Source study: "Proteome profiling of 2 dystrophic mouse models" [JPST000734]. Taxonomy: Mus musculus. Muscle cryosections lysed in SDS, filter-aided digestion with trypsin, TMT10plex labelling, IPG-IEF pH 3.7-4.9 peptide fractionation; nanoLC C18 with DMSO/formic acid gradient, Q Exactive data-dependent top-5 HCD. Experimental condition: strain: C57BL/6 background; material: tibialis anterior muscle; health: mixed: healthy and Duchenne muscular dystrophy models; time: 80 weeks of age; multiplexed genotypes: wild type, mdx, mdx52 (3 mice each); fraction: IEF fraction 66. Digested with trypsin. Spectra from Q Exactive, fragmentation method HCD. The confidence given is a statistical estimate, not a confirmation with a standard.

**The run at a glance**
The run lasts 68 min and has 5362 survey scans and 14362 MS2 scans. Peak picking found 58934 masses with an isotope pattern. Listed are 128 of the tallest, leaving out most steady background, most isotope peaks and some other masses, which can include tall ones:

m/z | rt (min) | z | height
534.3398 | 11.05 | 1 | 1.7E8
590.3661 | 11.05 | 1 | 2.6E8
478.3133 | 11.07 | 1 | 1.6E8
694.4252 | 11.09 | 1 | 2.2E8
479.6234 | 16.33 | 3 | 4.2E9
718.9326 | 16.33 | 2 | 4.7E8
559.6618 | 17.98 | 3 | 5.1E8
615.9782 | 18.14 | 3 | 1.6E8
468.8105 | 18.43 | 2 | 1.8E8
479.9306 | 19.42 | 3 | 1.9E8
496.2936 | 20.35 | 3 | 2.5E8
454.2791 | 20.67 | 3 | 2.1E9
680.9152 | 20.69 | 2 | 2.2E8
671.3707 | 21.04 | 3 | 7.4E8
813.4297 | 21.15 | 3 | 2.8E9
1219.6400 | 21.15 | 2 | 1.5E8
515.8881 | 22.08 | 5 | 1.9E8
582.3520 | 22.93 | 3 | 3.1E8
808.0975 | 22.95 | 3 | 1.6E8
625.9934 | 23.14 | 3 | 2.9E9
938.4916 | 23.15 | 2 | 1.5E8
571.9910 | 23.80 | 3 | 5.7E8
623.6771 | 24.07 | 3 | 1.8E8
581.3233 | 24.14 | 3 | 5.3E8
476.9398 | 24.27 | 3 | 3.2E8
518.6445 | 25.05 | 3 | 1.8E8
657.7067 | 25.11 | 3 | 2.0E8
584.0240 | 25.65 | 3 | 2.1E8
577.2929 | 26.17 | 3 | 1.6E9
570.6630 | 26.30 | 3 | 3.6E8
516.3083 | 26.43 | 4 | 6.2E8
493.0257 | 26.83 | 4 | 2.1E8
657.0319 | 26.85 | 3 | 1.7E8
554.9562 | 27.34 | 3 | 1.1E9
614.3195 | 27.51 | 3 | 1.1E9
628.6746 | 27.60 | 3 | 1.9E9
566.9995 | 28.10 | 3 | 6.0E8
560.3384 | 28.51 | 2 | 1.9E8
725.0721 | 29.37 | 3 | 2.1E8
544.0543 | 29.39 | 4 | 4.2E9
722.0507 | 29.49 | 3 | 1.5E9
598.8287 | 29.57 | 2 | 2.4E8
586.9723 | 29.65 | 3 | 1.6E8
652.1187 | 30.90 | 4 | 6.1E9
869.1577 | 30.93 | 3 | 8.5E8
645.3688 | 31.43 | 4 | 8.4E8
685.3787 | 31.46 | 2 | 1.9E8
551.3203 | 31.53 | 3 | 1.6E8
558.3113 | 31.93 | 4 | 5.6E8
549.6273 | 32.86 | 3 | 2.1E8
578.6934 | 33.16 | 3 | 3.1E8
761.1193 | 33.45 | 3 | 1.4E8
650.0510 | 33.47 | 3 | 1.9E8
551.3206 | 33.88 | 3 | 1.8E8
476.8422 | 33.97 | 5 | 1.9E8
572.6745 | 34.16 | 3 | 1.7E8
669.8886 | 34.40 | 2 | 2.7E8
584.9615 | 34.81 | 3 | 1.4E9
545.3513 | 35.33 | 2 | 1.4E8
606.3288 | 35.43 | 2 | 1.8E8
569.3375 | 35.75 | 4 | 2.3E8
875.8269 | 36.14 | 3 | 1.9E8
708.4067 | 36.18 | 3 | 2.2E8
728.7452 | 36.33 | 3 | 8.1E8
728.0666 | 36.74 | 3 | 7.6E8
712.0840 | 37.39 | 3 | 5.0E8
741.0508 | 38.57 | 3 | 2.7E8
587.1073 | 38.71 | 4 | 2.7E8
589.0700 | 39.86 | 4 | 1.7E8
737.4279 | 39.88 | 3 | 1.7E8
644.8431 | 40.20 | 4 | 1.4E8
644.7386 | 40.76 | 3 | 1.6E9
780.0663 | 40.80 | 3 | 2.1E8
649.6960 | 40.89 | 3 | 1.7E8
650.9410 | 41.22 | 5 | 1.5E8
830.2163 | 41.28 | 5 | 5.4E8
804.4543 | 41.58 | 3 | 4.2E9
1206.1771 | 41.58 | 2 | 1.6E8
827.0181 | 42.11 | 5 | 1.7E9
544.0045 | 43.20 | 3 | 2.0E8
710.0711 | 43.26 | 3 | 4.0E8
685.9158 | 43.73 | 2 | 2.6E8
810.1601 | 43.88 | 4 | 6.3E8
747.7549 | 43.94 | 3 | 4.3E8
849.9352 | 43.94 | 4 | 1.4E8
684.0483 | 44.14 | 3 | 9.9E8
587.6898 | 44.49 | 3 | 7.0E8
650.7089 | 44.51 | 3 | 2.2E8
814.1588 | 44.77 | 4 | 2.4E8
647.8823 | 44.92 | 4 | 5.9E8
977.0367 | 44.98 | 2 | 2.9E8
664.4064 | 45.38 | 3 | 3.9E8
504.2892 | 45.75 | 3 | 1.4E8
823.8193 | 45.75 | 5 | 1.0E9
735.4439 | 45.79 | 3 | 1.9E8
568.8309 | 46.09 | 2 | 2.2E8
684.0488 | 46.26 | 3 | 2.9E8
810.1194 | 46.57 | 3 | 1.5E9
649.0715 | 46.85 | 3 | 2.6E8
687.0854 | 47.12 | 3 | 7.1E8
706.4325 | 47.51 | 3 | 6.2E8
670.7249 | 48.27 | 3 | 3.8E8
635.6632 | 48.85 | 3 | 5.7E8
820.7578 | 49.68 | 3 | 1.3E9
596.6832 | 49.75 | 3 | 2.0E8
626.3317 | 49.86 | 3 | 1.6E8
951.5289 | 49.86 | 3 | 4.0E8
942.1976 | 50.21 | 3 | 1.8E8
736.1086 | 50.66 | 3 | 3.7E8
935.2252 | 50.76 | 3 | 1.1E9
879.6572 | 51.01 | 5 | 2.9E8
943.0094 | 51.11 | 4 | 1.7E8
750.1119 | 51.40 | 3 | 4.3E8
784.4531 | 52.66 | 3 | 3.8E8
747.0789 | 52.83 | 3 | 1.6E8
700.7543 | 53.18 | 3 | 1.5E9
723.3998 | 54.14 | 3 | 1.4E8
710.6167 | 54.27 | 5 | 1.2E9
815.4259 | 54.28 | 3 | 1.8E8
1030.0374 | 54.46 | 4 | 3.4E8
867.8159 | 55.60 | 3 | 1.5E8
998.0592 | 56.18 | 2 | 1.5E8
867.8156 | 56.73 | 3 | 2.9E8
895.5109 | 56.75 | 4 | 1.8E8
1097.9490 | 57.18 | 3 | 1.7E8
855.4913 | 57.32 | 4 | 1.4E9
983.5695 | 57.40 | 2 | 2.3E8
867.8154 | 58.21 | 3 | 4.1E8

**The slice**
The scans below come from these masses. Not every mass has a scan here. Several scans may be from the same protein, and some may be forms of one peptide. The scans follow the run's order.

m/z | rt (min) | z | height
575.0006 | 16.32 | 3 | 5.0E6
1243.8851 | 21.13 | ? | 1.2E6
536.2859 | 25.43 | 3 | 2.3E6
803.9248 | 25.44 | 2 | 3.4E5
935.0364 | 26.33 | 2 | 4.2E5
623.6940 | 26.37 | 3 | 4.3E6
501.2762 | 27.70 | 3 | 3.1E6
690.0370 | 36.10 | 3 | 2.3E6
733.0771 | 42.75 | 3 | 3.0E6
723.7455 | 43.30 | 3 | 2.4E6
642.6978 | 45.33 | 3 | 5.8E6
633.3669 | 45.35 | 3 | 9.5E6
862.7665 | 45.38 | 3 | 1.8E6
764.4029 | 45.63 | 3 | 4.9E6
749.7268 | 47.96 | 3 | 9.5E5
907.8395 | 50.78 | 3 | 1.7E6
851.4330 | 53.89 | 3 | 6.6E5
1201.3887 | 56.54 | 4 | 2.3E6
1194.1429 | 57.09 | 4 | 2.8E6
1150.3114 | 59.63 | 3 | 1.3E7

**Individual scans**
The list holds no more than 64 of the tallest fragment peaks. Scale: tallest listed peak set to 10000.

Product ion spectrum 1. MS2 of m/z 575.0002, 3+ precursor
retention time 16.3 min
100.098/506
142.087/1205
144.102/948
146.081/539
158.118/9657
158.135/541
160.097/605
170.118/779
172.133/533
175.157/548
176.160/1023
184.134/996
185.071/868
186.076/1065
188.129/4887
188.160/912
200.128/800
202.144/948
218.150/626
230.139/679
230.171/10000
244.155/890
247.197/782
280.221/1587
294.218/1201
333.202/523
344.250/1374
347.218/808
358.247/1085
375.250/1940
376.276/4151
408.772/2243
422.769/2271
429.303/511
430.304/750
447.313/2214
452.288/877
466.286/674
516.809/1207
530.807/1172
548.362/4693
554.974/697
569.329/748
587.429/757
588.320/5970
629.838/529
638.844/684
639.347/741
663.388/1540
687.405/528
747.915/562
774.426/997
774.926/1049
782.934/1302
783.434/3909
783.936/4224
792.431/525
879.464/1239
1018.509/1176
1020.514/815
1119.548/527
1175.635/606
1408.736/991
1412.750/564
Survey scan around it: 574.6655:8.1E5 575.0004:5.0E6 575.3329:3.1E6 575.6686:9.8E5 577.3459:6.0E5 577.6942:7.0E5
Explained peaks: 376.276 (y1 +K[TMT6plex]); 447.313 (y2 +A); 548.362 (y3 +T); 663.388 (y4 +D); 792.431 (y5 +E); 879.464 (y6 +S); 587.429 (b1 +[TMT6plex]-K[TMT6plex]); 294.218 (b1++); 358.247 (b2++ +Q); 422.769 (b3++ +E); 466.286 (b4++ +S); 530.807 (b5++ +E); 1175.635 (b6 +D); 588.320 (b6++); 638.844 (b7++ +T); 429.303 (y2-H2O); 774.426 (y5-H2O); 1119.548 (y8-NH3); 629.838 (b7-H2O++); 569.329 (precursor-NH3+++); 230.171 (tag ion); 639.347 (b7++ isotope)
Likeliest peptide: [TMT6plex]-K[TMT6plex]QESEDTAK[TMT6plex]
Probability: 0.99
Protein: Tyrosine-protein phosphatase non-receptor type 6 (Ptpn6, P29351)

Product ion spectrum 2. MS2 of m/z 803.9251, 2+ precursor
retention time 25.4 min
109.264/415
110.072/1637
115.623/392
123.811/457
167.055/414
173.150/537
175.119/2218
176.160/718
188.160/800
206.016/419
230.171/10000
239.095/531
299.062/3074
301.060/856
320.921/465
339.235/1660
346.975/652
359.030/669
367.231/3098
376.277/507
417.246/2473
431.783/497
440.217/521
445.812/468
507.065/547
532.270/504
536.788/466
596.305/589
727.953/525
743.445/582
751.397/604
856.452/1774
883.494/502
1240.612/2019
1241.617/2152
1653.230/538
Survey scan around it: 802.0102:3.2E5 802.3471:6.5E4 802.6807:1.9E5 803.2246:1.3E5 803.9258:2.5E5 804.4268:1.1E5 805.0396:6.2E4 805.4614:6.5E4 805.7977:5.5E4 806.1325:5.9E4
Explained peaks: 175.119 (y1 +R); 417.246 (y3 +LE); 532.270 (y4 +D); 856.452 (y7 +PNL); 1240.612 (y11); 367.231 (b1 +[TMT6plex]-H); 751.397 (b5); 339.235 (a1); 440.217 (PNLD internal); 110.072 (imm H); 230.171 (tag ion); 1241.617 (y11 isotope)
Likeliest peptide: [TMT6plex]-HPASEPNLDLER
Probability: 0.90
Protein: Microtubule-actin cross-linking factor 1, isoforms 1/2/3/4 (Macf1, Q9QXZ0)

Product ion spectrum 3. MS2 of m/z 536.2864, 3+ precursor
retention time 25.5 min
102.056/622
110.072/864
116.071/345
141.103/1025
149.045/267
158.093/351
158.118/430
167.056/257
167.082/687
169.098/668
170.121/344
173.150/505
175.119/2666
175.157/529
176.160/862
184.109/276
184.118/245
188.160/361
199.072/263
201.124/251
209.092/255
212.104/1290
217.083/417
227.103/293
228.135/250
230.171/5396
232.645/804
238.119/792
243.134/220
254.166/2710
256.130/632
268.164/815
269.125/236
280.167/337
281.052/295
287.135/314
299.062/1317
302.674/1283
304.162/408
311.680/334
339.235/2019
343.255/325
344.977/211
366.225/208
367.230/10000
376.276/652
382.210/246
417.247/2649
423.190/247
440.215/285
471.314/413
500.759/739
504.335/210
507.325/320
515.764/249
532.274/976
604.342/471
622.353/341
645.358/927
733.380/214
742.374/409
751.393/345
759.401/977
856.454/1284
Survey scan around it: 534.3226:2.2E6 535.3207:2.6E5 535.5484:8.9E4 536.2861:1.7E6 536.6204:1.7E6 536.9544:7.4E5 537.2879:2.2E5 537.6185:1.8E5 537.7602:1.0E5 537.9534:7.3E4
The same neutral mass as scan 2, in a different charge state and at about the same time. Recurring here: scan 2's b1, b5, y1, y3, y4 and y7.
Explained peaks: 175.119 (y1 +R); 304.162 (y2 +E); 417.247 (y3 +L); 532.274 (y4 +D); 645.358 (y5 +L); 759.401 (y6 +N); 856.454 (y7 +P); 367.230 (b1 +[TMT6plex]-H); 184.118 (b1++); 232.645 (b2++ +P); 268.164 (b3++ +A); 622.353 (b4 +S); 311.680 (b4++); 751.393 (b5 +E); 158.093 (y1-NH3); 287.135 (y2-NH3); 742.374 (y6-NH3); 604.342 (b4-H2O); 302.674 (b4-H2O++); 733.380 (b5-H2O); 339.235 (a1); 507.325 (a3); 141.103 (PA-CO internal); 169.098 (PA internal); 184.109 (PN-CO internal); 199.072 (SE-H2O internal); 209.092 (EP-H2O internal); 212.104 (PN internal); 217.083 (SE internal); 227.103 (EP internal); 228.135 (NL internal); 238.119 (PAS-H2O internal); 243.134 (LE internal); 256.130 (PAS internal); 440.215 (PNLD internal); 102.056 (imm E); 110.072 (imm H); 230.171 (tag ion)
Likeliest peptide: [TMT6plex]-HPASEPNLDLER
Probability: 0.99
Protein: Microtubule-actin cross-linking factor 1, isoforms 1/2/3/4 (Macf1, Q9QXZ0)

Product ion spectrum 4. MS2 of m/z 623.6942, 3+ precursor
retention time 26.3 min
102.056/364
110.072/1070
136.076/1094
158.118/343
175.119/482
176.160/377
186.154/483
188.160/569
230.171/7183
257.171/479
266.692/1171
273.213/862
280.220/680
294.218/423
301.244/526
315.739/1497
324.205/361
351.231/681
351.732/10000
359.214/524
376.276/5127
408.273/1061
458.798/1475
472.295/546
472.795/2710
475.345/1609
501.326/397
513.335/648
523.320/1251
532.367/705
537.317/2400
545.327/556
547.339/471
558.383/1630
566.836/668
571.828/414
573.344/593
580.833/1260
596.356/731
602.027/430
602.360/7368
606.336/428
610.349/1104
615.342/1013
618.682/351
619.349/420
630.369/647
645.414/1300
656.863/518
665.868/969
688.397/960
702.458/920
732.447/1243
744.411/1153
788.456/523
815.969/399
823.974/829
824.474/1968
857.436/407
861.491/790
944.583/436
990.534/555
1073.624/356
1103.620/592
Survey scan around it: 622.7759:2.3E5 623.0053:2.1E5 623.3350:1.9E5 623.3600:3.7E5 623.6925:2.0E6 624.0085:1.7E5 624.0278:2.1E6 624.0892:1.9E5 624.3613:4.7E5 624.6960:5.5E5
Explained peaks: 376.276 (y1 +K[TMT6plex]); 475.345 (y2 +V); 294.218 (b1++ +[TMT6plex]-K[TMT6plex]); 702.458 (b2 +D); 351.732 (b2++); 408.273 (b3++ +I); 944.583 (b4 +E); 472.795 (b4++); 1073.624 (b5 +E); 537.317 (b5++); 580.833 (b6++ +S); 558.383 (y3-CH4SO); 645.414 (y4-CH4SO); 732.447 (y5-CH4SO); 861.491 (y6-CH4SO); 990.534 (y7-CH4SO); 1103.620 (y8-CH4SO); 571.828 (b6-H2O++); 615.342 (b7-H2O++); 602.360 (precursor-CH4SO+++); 102.056 (imm E); 230.171 (tag ion)
Likeliest peptide: [TMT6plex]-K[TMT6plex]DIEESSM[Oxidation]VK[TMT6plex]
Probability: 0.99
Protein: Neurofilament medium polypeptide (Nefm, P08553)

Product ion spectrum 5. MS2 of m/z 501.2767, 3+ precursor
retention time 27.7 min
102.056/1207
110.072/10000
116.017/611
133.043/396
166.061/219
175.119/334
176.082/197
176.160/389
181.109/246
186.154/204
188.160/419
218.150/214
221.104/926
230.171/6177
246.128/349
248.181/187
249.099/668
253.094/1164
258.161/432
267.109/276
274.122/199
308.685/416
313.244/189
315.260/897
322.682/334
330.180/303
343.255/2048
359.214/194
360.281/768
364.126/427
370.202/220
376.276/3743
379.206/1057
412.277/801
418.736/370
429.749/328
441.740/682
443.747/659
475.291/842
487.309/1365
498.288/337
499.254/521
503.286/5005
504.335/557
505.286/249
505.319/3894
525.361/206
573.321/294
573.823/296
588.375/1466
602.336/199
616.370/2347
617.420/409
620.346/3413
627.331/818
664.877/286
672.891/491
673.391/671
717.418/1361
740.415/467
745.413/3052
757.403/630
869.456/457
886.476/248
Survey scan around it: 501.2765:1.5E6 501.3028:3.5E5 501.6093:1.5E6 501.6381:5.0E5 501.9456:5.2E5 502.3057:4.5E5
Explained peaks: 376.276 (y1 +K[TMT6plex]); 505.319 (y2 +E); 620.346 (y3 +D); 757.403 (y4 +H); 379.206 (y4++); 343.255 (b1 +[TMT6plex]-L); 503.286 (b2 +C[Carbamidomethyl]); 616.370 (b3 +L); 745.413 (b4 +E); 441.740 (b5++ +H); 499.254 (b6++ +D); 487.309 (y2-H2O); 602.336 (y3-H2O); 370.202 (y4-H2O++); 315.260 (a1); 475.291 (a2); 588.375 (a3); 717.418 (a4); 246.128 (C[Carbamidomethyl]L-CO internal); 249.099 (EH-H2O internal); 253.094 (HD internal); 267.109 (EH internal); 274.122 (C[Carbamidomethyl]L internal); 102.056 (imm E); 110.072 (imm H); 133.043 (imm C(cam)); 230.171 (tag ion)
Likeliest peptide: [TMT6plex]-LC[Carbamidomethyl]LEHDEK[TMT6plex]
Probability: 0.99
Protein: Microtubule-actin cross-linking factor 1, isoforms 1/2/3/4 (Macf1, Q9QXZ0)

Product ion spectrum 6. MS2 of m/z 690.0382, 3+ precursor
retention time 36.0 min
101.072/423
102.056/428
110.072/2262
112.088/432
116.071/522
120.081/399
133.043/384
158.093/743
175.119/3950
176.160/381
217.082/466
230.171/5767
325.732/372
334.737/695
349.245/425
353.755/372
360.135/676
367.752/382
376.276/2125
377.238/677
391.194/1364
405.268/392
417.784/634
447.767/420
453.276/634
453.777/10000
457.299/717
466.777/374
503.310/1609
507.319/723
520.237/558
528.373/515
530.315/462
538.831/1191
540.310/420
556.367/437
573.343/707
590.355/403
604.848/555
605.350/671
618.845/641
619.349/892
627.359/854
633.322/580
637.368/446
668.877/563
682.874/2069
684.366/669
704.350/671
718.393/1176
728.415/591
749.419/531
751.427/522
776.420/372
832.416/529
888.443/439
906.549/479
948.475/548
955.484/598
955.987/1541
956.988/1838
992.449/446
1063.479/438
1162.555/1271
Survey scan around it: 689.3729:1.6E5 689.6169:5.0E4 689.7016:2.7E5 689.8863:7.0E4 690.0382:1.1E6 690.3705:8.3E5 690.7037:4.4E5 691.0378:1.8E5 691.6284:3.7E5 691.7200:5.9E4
Explained peaks: 175.119 (y1 +R); 391.194 (y3 +SE); 520.237 (y4 +E); 633.322 (y5 +L); 832.416 (y7 +QA); 992.449 (y8 +C[Carbamidomethyl]); 1063.479 (y9 +A); 1162.555 (y10 +V); 377.238 (b1 +[TMT6plex]-F); 367.752 (b2++ +K[TMT6plex]); 906.549 (b4 +GD); 453.777 (b4++); 503.310 (b5++ +V); 538.831 (b6++ +A); 618.845 (b7++ +C[Carbamidomethyl]); 682.874 (b8++ +Q); 718.393 (b9++ +A); 158.093 (y1-NH3); 530.315 (b6-NH3++); 349.245 (a1); 684.366 (precursor-NH3+++); 217.082 (ES internal); 360.135 (AC[Carbamidomethyl]Q internal); 101.072 (imm Q); 102.056 (imm E); 112.088 (imm R-NH3); 120.081 (imm F); 133.043 (imm C(cam)); 230.171 (tag ion); 619.349 (b7++ isotope)
Likeliest peptide: [TMT6plex]-FK[TMT6plex]GDVAC[Carbamidomethyl]QALESER
Probability: 0.99
Protein: Myosin XVIIIb (Myo18b, E9PV66)

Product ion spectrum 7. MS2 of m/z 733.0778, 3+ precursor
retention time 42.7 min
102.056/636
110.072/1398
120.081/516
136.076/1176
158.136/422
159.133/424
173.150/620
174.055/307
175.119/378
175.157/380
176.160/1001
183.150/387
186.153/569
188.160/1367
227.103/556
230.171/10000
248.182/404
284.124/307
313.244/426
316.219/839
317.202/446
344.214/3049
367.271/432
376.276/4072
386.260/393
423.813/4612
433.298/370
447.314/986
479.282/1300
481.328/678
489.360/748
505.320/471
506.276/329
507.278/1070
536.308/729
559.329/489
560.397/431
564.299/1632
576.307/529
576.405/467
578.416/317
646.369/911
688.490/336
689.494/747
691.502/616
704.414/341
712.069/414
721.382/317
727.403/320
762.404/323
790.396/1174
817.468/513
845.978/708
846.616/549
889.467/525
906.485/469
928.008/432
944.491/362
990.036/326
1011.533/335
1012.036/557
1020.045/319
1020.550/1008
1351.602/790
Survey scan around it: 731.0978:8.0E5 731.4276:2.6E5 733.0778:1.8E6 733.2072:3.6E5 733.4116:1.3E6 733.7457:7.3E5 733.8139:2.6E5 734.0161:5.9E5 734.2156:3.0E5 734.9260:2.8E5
Explained peaks: 376.276 (y1 +K[TMT6plex]); 367.271 (y2++ +K[TMT6plex]); 846.616 (y3 +I); 423.813 (y3++); 481.328 (y4++ +D); 704.414 (y7++ +VW[Dioxidation]E); 817.468 (y9++ +PE); 845.978 (y10++ +G); 344.214 (b1 +[TMT6plex]-N); 507.278 (b2 +Y); 564.299 (b3 +G); 790.396 (b5 +PE); 889.467 (b6 +V); 1351.602 (b9 +W[Dioxidation]ED); 646.369 (y6-NH3++); 316.219 (a1); 479.282 (a2); 536.308 (a3); 762.404 (a5); 727.403 (precursor-NH3+++); 227.103 (PE internal); 284.124 (GPE internal); 102.056 (imm E); 136.076 (imm Y); 230.171 (tag ion)
Likeliest peptide: [TMT6plex]-NYGPEVW[Dioxidation]EDIK[TMT6plex]K[TMT6plex]
Probability: 0.85
Protein: Guanylate cyclase soluble subunit beta-1 (Gucy1b1, O54865)

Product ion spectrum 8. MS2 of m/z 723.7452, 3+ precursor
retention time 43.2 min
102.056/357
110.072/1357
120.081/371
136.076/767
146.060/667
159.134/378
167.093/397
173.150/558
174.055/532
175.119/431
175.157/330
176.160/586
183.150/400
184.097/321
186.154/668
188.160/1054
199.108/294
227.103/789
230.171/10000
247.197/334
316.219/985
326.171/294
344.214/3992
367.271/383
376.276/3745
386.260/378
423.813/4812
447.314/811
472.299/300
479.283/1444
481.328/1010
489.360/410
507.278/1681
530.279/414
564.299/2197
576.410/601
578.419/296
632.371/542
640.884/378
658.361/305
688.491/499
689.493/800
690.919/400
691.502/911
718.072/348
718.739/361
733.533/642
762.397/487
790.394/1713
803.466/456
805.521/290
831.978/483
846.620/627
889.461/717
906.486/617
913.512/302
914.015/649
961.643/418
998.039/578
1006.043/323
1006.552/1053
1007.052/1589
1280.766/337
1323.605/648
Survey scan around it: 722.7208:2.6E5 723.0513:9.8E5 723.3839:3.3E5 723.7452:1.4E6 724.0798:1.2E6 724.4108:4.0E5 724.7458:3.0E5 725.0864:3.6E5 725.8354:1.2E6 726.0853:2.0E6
Relative to scan 7, this peptide measures about 28.00 Da lighter. Recurring here: that scan's b3, b5, b6, y1, y2++, y3, y3++ and y4++. Moved by the same mass, divided by the ion's charge: scan 7's b9 to 1323.605, y9++ to 803.466, y10++ to 831.978.
Explained peaks: 376.276 (y1 +K[TMT6plex]); 733.533 (y2 +K[TMT6plex]); 367.271 (y2++); 846.620 (y3 +I); 423.813 (y3++); 961.643 (y4 +D); 481.328 (y4++); 1280.766 (y6 +W[Trp->Kynurenin]E); 640.884 (y6++); 803.466 (y9++ +PEV); 831.978 (y10++ +G); 913.512 (y11++ +Y); 344.214 (b1 +[TMT6plex]-N); 507.278 (b2 +Y); 564.299 (b3 +G); 790.394 (b5 +PE); 889.461 (b6 +V); 1323.605 (b9 +W[Trp->Kynurenin]ED); 632.371 (y6-NH3++); 316.219 (a1); 479.283 (a2); 762.397 (a5); 718.072 (precursor-NH3+++); 199.108 (PE-CO internal); 227.103 (PE internal); 326.171 (PEV internal); 102.056 (imm E); 136.076 (imm Y); 230.171 (tag ion); 914.015 (y11++ isotope)
Likeliest peptide: [TMT6plex]-NYGPEVW[Trp->Kynurenin]EDIK[TMT6plex]K[TMT6plex]
Probability: 0.90
Protein: Guanylate cyclase soluble subunit beta-1 (Gucy1b1, O54865)

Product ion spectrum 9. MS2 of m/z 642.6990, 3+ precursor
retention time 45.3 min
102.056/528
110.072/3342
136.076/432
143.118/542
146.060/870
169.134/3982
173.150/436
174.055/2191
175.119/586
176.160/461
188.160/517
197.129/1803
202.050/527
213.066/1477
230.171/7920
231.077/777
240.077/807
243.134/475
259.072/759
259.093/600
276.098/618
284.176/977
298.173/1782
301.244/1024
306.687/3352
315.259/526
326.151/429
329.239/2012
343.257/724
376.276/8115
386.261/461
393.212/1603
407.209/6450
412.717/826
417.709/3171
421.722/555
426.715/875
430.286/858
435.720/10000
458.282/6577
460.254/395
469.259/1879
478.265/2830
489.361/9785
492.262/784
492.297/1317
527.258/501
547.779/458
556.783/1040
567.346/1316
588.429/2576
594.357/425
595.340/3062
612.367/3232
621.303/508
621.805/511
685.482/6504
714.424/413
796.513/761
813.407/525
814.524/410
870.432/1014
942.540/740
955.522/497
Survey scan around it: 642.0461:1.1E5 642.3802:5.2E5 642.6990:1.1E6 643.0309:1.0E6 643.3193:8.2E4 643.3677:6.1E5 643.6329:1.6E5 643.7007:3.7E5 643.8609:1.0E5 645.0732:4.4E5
Explained peaks: 376.276 (y1 +K[TMT6plex]); 489.361 (y2 +L); 588.429 (y3 +V); 685.482 (y4 +P); 814.524 (y5 +E); 329.239 (b1 +[TMT6plex]-V); 458.282 (b2 +E); 595.340 (b3 +H); 298.173 (b3++); 813.407 (b4 +W[Dioxidation]); 407.209 (b4++); 870.432 (b5 +G); 435.720 (b5++); 492.262 (b6++ +L); 556.783 (b7++ +E); 621.303 (b8++ +E); 796.513 (y5-H2O); 426.715 (b5-H2O++); 547.779 (b7-H2O++); 301.244 (a1); 430.286 (a2); 567.346 (a3); 169.134 (PV-CO internal); 197.129 (PV internal); 243.134 (LE internal); 259.093 (EE internal); 276.098 (W[Dioxidation]G internal); 102.056 (imm E); 110.072 (imm H); 230.171 (tag ion); 621.805 (b8++ isotope)
Likeliest peptide: [TMT6plex]-VEHW[Dioxidation]GLEEPVLK[TMT6plex]
Probability: 0.90
Protein: H-2 class II histocompatibility antigen, A-B alpha chain (H2-Aa, P14434) (or a close relative)

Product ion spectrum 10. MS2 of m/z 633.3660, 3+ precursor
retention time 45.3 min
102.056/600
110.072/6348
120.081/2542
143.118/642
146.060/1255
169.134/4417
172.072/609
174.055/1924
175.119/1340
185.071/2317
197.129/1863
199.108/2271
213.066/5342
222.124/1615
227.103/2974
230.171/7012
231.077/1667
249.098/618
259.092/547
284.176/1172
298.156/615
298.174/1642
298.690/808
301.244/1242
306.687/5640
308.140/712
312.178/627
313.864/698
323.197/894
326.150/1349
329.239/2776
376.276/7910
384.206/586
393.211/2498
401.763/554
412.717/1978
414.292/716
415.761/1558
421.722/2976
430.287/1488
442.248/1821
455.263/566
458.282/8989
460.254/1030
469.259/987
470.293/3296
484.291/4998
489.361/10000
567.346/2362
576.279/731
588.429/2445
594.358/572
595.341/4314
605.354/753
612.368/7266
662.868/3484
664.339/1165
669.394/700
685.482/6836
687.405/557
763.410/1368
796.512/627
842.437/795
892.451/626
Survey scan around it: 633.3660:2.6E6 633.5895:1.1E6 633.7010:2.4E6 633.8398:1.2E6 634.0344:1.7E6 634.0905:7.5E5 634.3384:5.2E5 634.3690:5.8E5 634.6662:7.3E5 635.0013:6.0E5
Compared with scan 9, this peptide measures about 28.00 Da lighter. Recurring here: that scan's b1, b2, b3, b3++, y1, y2, y3 and y4. Moved by the same mass, divided by the ion's charge: that scan's b4++ to 393.211, b5 to 842.437, b5++ to 421.722.
Explained peaks: 376.276 (y1 +K[TMT6plex]); 489.361 (y2 +L); 588.429 (y3 +V); 685.482 (y4 +P); 329.239 (b1 +[TMT6plex]-V); 458.282 (b2 +E); 595.341 (b3 +H); 298.174 (b3++); 393.211 (b4++ +W[Trp->Kynurenin]); 842.437 (b5 +G); 421.722 (b5++); 796.512 (y5-H2O); 384.206 (b4-H2O++); 412.717 (b5-H2O++); 469.259 (b6-H2O++); 301.244 (a1); 430.287 (a2); 567.346 (a3); 169.134 (PV-CO internal); 197.129 (PV internal); 199.108 (EP-CO internal); 227.103 (EP internal); 259.092 (EE internal); 102.056 (imm E); 110.072 (imm H); 230.171 (tag ion)
Likeliest peptide: [TMT6plex]-VEHW[Trp->Kynurenin]GLEEPVLK[TMT6plex]
Probability: 0.90
Protein: H-2 class II histocompatibility antigen, A-B alpha chain (H2-Aa, P14434) (or a close relative)

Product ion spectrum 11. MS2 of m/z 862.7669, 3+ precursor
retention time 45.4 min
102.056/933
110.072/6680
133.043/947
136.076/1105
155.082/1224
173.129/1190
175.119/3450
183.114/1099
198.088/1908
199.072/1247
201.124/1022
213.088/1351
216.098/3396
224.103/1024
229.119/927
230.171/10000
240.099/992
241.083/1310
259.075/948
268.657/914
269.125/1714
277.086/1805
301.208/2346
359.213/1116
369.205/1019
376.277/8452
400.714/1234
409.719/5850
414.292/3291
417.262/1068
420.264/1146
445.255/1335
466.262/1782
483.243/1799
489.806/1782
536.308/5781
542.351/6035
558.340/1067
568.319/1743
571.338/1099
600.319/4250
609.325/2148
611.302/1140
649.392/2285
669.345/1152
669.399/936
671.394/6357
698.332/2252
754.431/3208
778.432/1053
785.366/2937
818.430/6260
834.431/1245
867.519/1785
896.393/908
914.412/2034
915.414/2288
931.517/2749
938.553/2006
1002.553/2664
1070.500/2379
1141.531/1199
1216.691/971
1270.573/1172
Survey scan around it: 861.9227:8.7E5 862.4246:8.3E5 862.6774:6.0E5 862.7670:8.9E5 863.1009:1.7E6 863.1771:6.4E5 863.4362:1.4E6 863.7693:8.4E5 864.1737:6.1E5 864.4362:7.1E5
Explained peaks: 175.119 (y1 +R); 483.243 (y5); 611.302 (y6 +Q); 698.332 (y7 +S); 785.366 (y8 +S); 914.412 (y9 +E); 1070.500 (y11 +GV); 1141.531 (y12 +A); 1270.573 (y13 +E); 301.208 (b1 +[TMT6plex]-A); 414.292 (b2 +L); 542.351 (b3 +Q); 671.394 (b4 +E); 818.430 (b5 +M[Oxidation]); 931.517 (b6 +L); 1002.553 (b7 +A); 896.393 (y9-H2O); 754.431 (b5-CH4SO); 867.519 (b6-CH4SO); 938.553 (b7-CH4SO); 102.056 (imm E); 110.072 (imm H); 230.171 (tag ion); 915.414 (y9 isotope)
Likeliest peptide: [TMT6plex]-ALQEM[Oxidation]LANTVEAGVESSQGGGHR
Probability: 0.99
Protein: Ryanodine receptor 1 (Ryr1, E9PZQ0)

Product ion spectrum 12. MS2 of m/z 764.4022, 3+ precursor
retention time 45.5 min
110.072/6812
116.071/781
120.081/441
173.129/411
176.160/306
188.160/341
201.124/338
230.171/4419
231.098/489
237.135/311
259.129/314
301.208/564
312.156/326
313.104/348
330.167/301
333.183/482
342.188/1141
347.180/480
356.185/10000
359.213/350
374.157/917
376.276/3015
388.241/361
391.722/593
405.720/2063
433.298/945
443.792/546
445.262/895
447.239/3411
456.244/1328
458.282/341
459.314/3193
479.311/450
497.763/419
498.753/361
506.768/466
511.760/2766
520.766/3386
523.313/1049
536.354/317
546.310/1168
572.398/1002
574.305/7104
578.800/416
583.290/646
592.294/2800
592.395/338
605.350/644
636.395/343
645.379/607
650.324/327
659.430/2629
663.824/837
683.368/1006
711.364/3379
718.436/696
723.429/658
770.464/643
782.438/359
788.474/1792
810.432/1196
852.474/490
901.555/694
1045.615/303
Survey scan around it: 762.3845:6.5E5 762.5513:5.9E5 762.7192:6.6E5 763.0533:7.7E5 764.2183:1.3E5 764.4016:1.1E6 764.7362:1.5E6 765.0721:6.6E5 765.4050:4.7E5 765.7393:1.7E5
Explained peaks: 376.276 (y1 +K[TMT6plex]); 523.313 (y2 +M[Oxidation]); 636.395 (y3 +L); 723.429 (y4 +S); 852.474 (y5 +E); 301.208 (b1 +[TMT6plex]-A); 388.241 (b2 +S); 445.262 (b3 +G); 574.305 (b4 +E); 711.364 (b5 +H); 356.185 (b5++); 810.432 (b6 +V); 405.720 (b6++); 456.244 (b7++ +T); 520.766 (b8++ +E); 592.294 (b9++ +E[Methyl]); 663.824 (b10++ +E[Methyl]); 459.314 (y2-CH4SO); 572.398 (y3-CH4SO); 659.430 (y4-CH4SO); 788.474 (y5-CH4SO); 901.555 (y6-CH4SO); 347.180 (b5-H2O++); 447.239 (b7-H2O++); 511.760 (b8-H2O++); 583.290 (b9-H2O++); 546.310 (a4); 683.368 (a5); 782.438 (a6); 173.129 (VT-CO internal); 201.124 (VT internal); 231.098 (TE internal); 237.135 (HV internal); 312.156 (VTE-H2O internal); 330.167 (VTE internal); 374.157 (TEE[Methyl] internal); 110.072 (imm H); 230.171 (tag ion)
Likeliest peptide: [TMT6plex]-ASGEHVTEE[Methyl]E[Methyl]IESLM[Oxidation]K[TMT6plex]
Probability: 0.80
Close rivals: [TMT6plex]-ASGEHVTE[Methyl]EE[Methyl]IESLM[Oxidation]K[TMT6plex] 0.05
Too few site-determining ions to place the modification firmly.
Protein: Troponin C, skeletal muscle (Tnnc2, P20801)

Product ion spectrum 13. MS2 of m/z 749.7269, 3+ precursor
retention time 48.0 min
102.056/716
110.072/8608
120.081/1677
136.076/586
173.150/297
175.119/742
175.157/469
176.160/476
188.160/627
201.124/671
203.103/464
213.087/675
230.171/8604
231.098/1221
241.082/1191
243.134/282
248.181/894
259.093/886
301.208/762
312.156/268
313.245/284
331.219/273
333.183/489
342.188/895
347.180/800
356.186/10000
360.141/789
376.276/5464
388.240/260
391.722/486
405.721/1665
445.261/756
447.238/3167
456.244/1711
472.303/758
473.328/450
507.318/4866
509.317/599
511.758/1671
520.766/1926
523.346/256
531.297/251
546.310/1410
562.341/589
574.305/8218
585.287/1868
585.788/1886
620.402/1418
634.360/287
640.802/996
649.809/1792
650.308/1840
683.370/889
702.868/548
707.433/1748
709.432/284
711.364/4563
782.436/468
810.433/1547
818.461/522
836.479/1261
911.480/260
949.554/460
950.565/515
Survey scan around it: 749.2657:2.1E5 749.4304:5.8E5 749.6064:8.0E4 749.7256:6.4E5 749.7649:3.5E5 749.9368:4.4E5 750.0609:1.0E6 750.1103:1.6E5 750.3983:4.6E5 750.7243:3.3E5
Explained peaks: 376.276 (y1 +K[TMT6plex]); 507.318 (y2 +M); 620.402 (y3 +L); 707.433 (y4 +S); 836.479 (y5 +E); 949.554 (y6 +I); 301.208 (b1 +[TMT6plex]-A); 388.240 (b2 +S); 445.261 (b3 +G); 574.305 (b4 +E); 711.364 (b5 +H); 356.186 (b5++); 810.433 (b6 +V); 405.721 (b6++); 911.480 (b7 +T); 456.244 (b7++); 520.766 (b8++ +E); 585.287 (b9++ +E); 649.809 (b10++ +E); 818.461 (y5-H2O); 531.297 (y7-NH3++); 347.180 (b5-H2O++); 447.238 (b7-H2O++); 511.758 (b8-H2O++); 640.802 (b10-H2O++); 546.310 (a4); 683.370 (a5); 782.436 (a6); 201.124 (VT internal); 203.103 (TE-CO internal); 213.087 (TE-H2O internal); 231.098 (TE internal); 241.082 (EE-H2O internal); 243.134 (EI internal); 259.093 (EE internal); 360.141 (TEE internal); 102.056 (imm E); 110.072 (imm H); 230.171 (tag ion); 585.788 (b9++ isotope); 650.308 (b10++ isotope); 950.565 (y6 isotope)
Likeliest peptide: [TMT6plex]-ASGEHVTEEEIESLMK[TMT6plex]
Probability: 0.99
Protein: Troponin C, skeletal muscle (Tnnc2, P20801)

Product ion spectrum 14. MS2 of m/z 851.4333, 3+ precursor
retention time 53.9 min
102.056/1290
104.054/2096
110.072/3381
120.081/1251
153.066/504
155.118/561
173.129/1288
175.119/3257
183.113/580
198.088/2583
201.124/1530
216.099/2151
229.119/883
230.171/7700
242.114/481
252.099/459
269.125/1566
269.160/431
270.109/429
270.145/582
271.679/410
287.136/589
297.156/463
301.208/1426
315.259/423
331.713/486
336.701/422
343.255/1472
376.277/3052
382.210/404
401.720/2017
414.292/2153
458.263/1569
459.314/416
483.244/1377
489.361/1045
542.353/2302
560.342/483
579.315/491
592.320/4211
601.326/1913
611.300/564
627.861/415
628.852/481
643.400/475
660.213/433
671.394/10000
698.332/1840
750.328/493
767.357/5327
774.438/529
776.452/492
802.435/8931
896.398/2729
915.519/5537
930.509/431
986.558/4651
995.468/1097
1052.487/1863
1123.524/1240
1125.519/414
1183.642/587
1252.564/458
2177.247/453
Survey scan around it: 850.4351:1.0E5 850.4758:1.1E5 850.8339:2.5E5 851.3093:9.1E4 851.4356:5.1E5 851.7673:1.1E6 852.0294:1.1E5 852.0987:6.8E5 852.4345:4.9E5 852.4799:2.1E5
Against scan 11, the neutral mass is about 34.00 Da lighter. The peaks in common include that scan's b1, b2, b3, b4, y1, y5, y6 and y7.
Explained peaks: 175.119 (y1 +R); 483.244 (y5); 611.300 (y6 +Q); 698.332 (y7 +S); 767.357 (y8 +S[Dehydrated]); 896.398 (y9 +E); 995.468 (y10 +V); 1052.487 (y11 +G); 1123.524 (y12 +A); 1252.564 (y13 +E); 301.208 (b1 +[TMT6plex]-A); 414.292 (b2 +L); 542.353 (b3 +Q); 671.394 (b4 +E); 802.435 (b5 +M); 915.519 (b6 +L); 986.558 (b7 +A); 750.328 (y8-NH3); 1183.642 (b9-H2O); 643.400 (a4); 774.438 (a5); 173.129 (TV-CO internal); 183.113 (TV-H2O internal); 198.088 (NT-H2O internal); 201.124 (TV internal); 216.099 (NT internal); 229.119 (VE internal); 269.125 (ANT-H2O internal); 287.136 (ANT internal); 102.056 (imm E); 104.054 (imm M); 110.072 (imm H); 230.171 (tag ion)
Likeliest peptide: [TMT6plex]-ALQEMLANTVEAGVES[Dehydrated]SQGGGHR
Probability: 0.85
Protein: Ryanodine receptor 1 (Ryr1, E9PZQ0)

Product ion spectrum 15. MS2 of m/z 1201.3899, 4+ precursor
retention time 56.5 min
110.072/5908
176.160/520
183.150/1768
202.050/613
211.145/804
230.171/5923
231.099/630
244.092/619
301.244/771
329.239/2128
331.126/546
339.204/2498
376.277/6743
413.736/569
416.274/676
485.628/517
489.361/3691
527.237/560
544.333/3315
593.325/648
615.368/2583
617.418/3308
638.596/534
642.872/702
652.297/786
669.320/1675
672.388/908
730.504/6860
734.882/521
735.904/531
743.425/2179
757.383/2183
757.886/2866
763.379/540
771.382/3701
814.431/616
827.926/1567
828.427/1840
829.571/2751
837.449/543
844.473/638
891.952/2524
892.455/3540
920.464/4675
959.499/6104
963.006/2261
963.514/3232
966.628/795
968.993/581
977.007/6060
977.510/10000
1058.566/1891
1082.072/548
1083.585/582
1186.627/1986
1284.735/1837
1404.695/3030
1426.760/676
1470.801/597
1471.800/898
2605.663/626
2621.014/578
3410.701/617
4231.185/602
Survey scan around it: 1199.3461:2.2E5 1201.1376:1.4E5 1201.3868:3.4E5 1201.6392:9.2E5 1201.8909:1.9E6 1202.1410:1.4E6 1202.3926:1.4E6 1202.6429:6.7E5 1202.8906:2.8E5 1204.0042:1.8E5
Explained peaks: 376.277 (y1 +K[TMT6plex]); 489.361 (y2 +L); 617.418 (y3 +Q); 730.504 (y4 +L); 829.571 (y5 +V); 966.628 (y6 +H); 1284.735 (y9 +GC[Carbamidomethyl]T); 642.872 (y9++); 1470.801 (y11 +AD); 735.904 (y11++); 329.239 (b1 +[TMT6plex]-V); 416.274 (b2 +S); 544.333 (b3 +Q); 615.368 (b4 +A); 672.388 (b5 +G); 743.425 (b6 +A); 844.473 (b7 +T); 959.499 (b8 +D); 1058.566 (b9 +V); 1186.627 (b10 +Q); 1404.695 (b11 +W[Dioxidation]); 771.382 (b12++ +H); 827.926 (b13++ +L); 891.952 (b14++ +Q); 920.464 (b15++ +G); 977.007 (b16++ +L); 1082.072 (b18++ +PL); 301.244 (a1); 183.150 (LP-CO internal); 211.145 (LP internal); 231.099 (TE internal); 244.092 (NE internal); 331.126 (SNE internal); 339.204 (PLQ internal); 669.320 (PLQSNE internal); 110.072 (imm H); 230.171 (tag ion); 828.427 (b13++ isotope); 892.455 (b14++ isotope); 977.510 (b16++ isotope); 1471.800 (y11 isotope)
Likeliest peptide: [TMT6plex]-VSQAGATDVQW[Dioxidation]HLQGLPLQSNEVTEVAVLADGC[Carbamidomethyl]THVLQLK[TMT6plex]
Probability: 0.90
Protein: Obscurin (Obscn, A2AAJ9)

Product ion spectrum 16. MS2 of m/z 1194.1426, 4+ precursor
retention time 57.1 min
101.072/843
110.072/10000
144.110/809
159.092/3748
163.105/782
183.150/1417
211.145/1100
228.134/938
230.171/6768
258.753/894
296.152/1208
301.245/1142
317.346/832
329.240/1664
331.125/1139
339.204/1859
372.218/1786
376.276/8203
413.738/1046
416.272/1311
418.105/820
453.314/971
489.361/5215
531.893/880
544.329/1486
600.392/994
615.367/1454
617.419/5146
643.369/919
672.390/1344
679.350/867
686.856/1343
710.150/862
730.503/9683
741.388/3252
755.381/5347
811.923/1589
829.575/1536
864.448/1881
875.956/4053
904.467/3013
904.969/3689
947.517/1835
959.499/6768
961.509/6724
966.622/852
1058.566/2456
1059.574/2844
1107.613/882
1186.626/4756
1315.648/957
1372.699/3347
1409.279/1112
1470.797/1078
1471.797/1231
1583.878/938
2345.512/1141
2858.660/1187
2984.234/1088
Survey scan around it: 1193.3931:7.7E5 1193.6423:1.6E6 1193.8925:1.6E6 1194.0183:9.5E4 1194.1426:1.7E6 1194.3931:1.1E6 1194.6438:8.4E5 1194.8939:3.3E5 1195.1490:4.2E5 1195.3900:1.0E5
Explained peaks: 376.276 (y1 +K[TMT6plex]); 489.361 (y2 +L); 617.419 (y3 +Q); 730.503 (y4 +L); 829.575 (y5 +V); 966.622 (y6 +H); 1470.797 (y11); 1583.878 (y12 +L); 329.240 (b1 +[TMT6plex]-V); 416.272 (b2 +S); 544.329 (b3 +Q); 615.367 (b4 +A); 672.390 (b5 +G); 959.499 (b8 +ATD); 1058.566 (b9 +V); 1186.626 (b10 +Q); 1372.699 (b11 +W); 755.381 (b12++ +H); 811.923 (b13++ +L); 875.956 (b14++ +Q); 904.467 (b15++ +G); 600.392 (y3-NH3); 301.245 (a1); 183.150 (LP-CO internal); 211.145 (LP internal); 228.134 (VQ internal); 331.125 (SNE internal); 339.204 (PLQ internal); 101.072 (imm Q); 110.072 (imm H); 159.092 (imm W); 230.171 (tag ion); 904.969 (b15++ isotope); 1059.574 (b9 isotope); 1471.797 (y11 isotope)
Likeliest peptide: [TMT6plex]-VSQAGATDVQWHLQGLPLQSNEVTEVAVLADGC[Carbamidomethyl]THVLQLK[TMT6plex] selected as M+3
Probability: 0.90
Close rivals: [TMT6plex]-VSQAGATDVQWHLQGLPLQSN[Deamidated]EVTEVAVLADGC[Carbamidomethyl]THVLQLK[TMT6plex] selected as M+2 0.05
The 1 Da shift has two readings: isotope or deamidation.
Protein: Obscurin (Obscn, A2AAJ9)

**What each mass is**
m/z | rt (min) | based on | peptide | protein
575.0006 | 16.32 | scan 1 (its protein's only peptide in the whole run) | [TMT6plex]-K[TMT6plex]QESEDTAK[TMT6plex] | Ptpn6 (rests on one peptide)
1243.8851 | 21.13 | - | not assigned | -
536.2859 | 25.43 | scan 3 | [TMT6plex]-HPASEPNLDLER | Macf1
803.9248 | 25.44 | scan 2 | [TMT6plex]-HPASEPNLDLER | Macf1
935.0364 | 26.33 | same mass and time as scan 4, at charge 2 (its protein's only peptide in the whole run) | [TMT6plex]-K[TMT6plex]DIEESSM[Oxidation]VK[TMT6plex] | Nefm (rests on one peptide)
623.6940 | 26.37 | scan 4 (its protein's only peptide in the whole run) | [TMT6plex]-K[TMT6plex]DIEESSM[Oxidation]VK[TMT6plex] | Nefm (rests on one peptide)
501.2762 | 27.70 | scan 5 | [TMT6plex]-LC[Carbamidomethyl]LEHDEK[TMT6plex] | Macf1
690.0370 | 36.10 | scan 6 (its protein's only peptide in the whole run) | [TMT6plex]-FK[TMT6plex]GDVAC[Carbamidomethyl]QALESER | Myo18b (rests on one peptide)
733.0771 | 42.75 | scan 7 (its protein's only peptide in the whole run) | [TMT6plex]-NYGPEVW[Dioxidation]EDIK[TMT6plex]K[TMT6plex] | Gucy1b1 (rests on one peptide)
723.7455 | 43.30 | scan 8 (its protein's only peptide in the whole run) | [TMT6plex]-NYGPEVW[Trp->Kynurenin]EDIK[TMT6plex]K[TMT6plex] | Gucy1b1 (rests on one peptide)
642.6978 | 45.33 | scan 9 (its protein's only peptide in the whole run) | [TMT6plex]-VEHW[Dioxidation]GLEEPVLK[TMT6plex] | H2-Aa (or a close relative) (rests on one peptide)
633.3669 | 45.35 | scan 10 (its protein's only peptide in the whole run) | [TMT6plex]-VEHW[Trp->Kynurenin]GLEEPVLK[TMT6plex] | H2-Aa (or a close relative) (rests on one peptide)
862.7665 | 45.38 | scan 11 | [TMT6plex]-ALQEM[Oxidation]LANTVEAGVESSQGGGHR | Ryr1
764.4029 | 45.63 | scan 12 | [TMT6plex]-ASGEHVTEE[Methyl]E[Methyl]IESLM[Oxidation]K[TMT6plex] (site uncertain) | Tnnc2
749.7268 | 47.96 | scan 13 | [TMT6plex]-ASGEHVTEEEIESLMK[TMT6plex] | Tnnc2
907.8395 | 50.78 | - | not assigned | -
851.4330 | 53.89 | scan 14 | [TMT6plex]-ALQEMLANTVEAGVES[Dehydrated]SQGGGHR | Ryr1
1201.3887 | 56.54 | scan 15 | [TMT6plex]-VSQAGATDVQW[Dioxidation]HLQGLPLQSNEVTEVAVLADGC[Carbamidomethyl]THVLQLK[TMT6plex] | Obscn
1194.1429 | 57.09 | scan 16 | [TMT6plex]-VSQAGATDVQWHLQGLPLQSNEVTEVAVLADGC[Carbamidomethyl]THVLQLK[TMT6plex] selected as M+3 | Obscn
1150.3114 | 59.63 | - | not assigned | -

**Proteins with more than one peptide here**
- Scans 2, 3 and 5: 2 peptides of Microtubule-actin cross-linking factor 1, isoforms 1/2/3/4 (Macf1, Q9QXZ0). These scans cover residues 1233-1244 and 3327-3334 of its 7354 residues.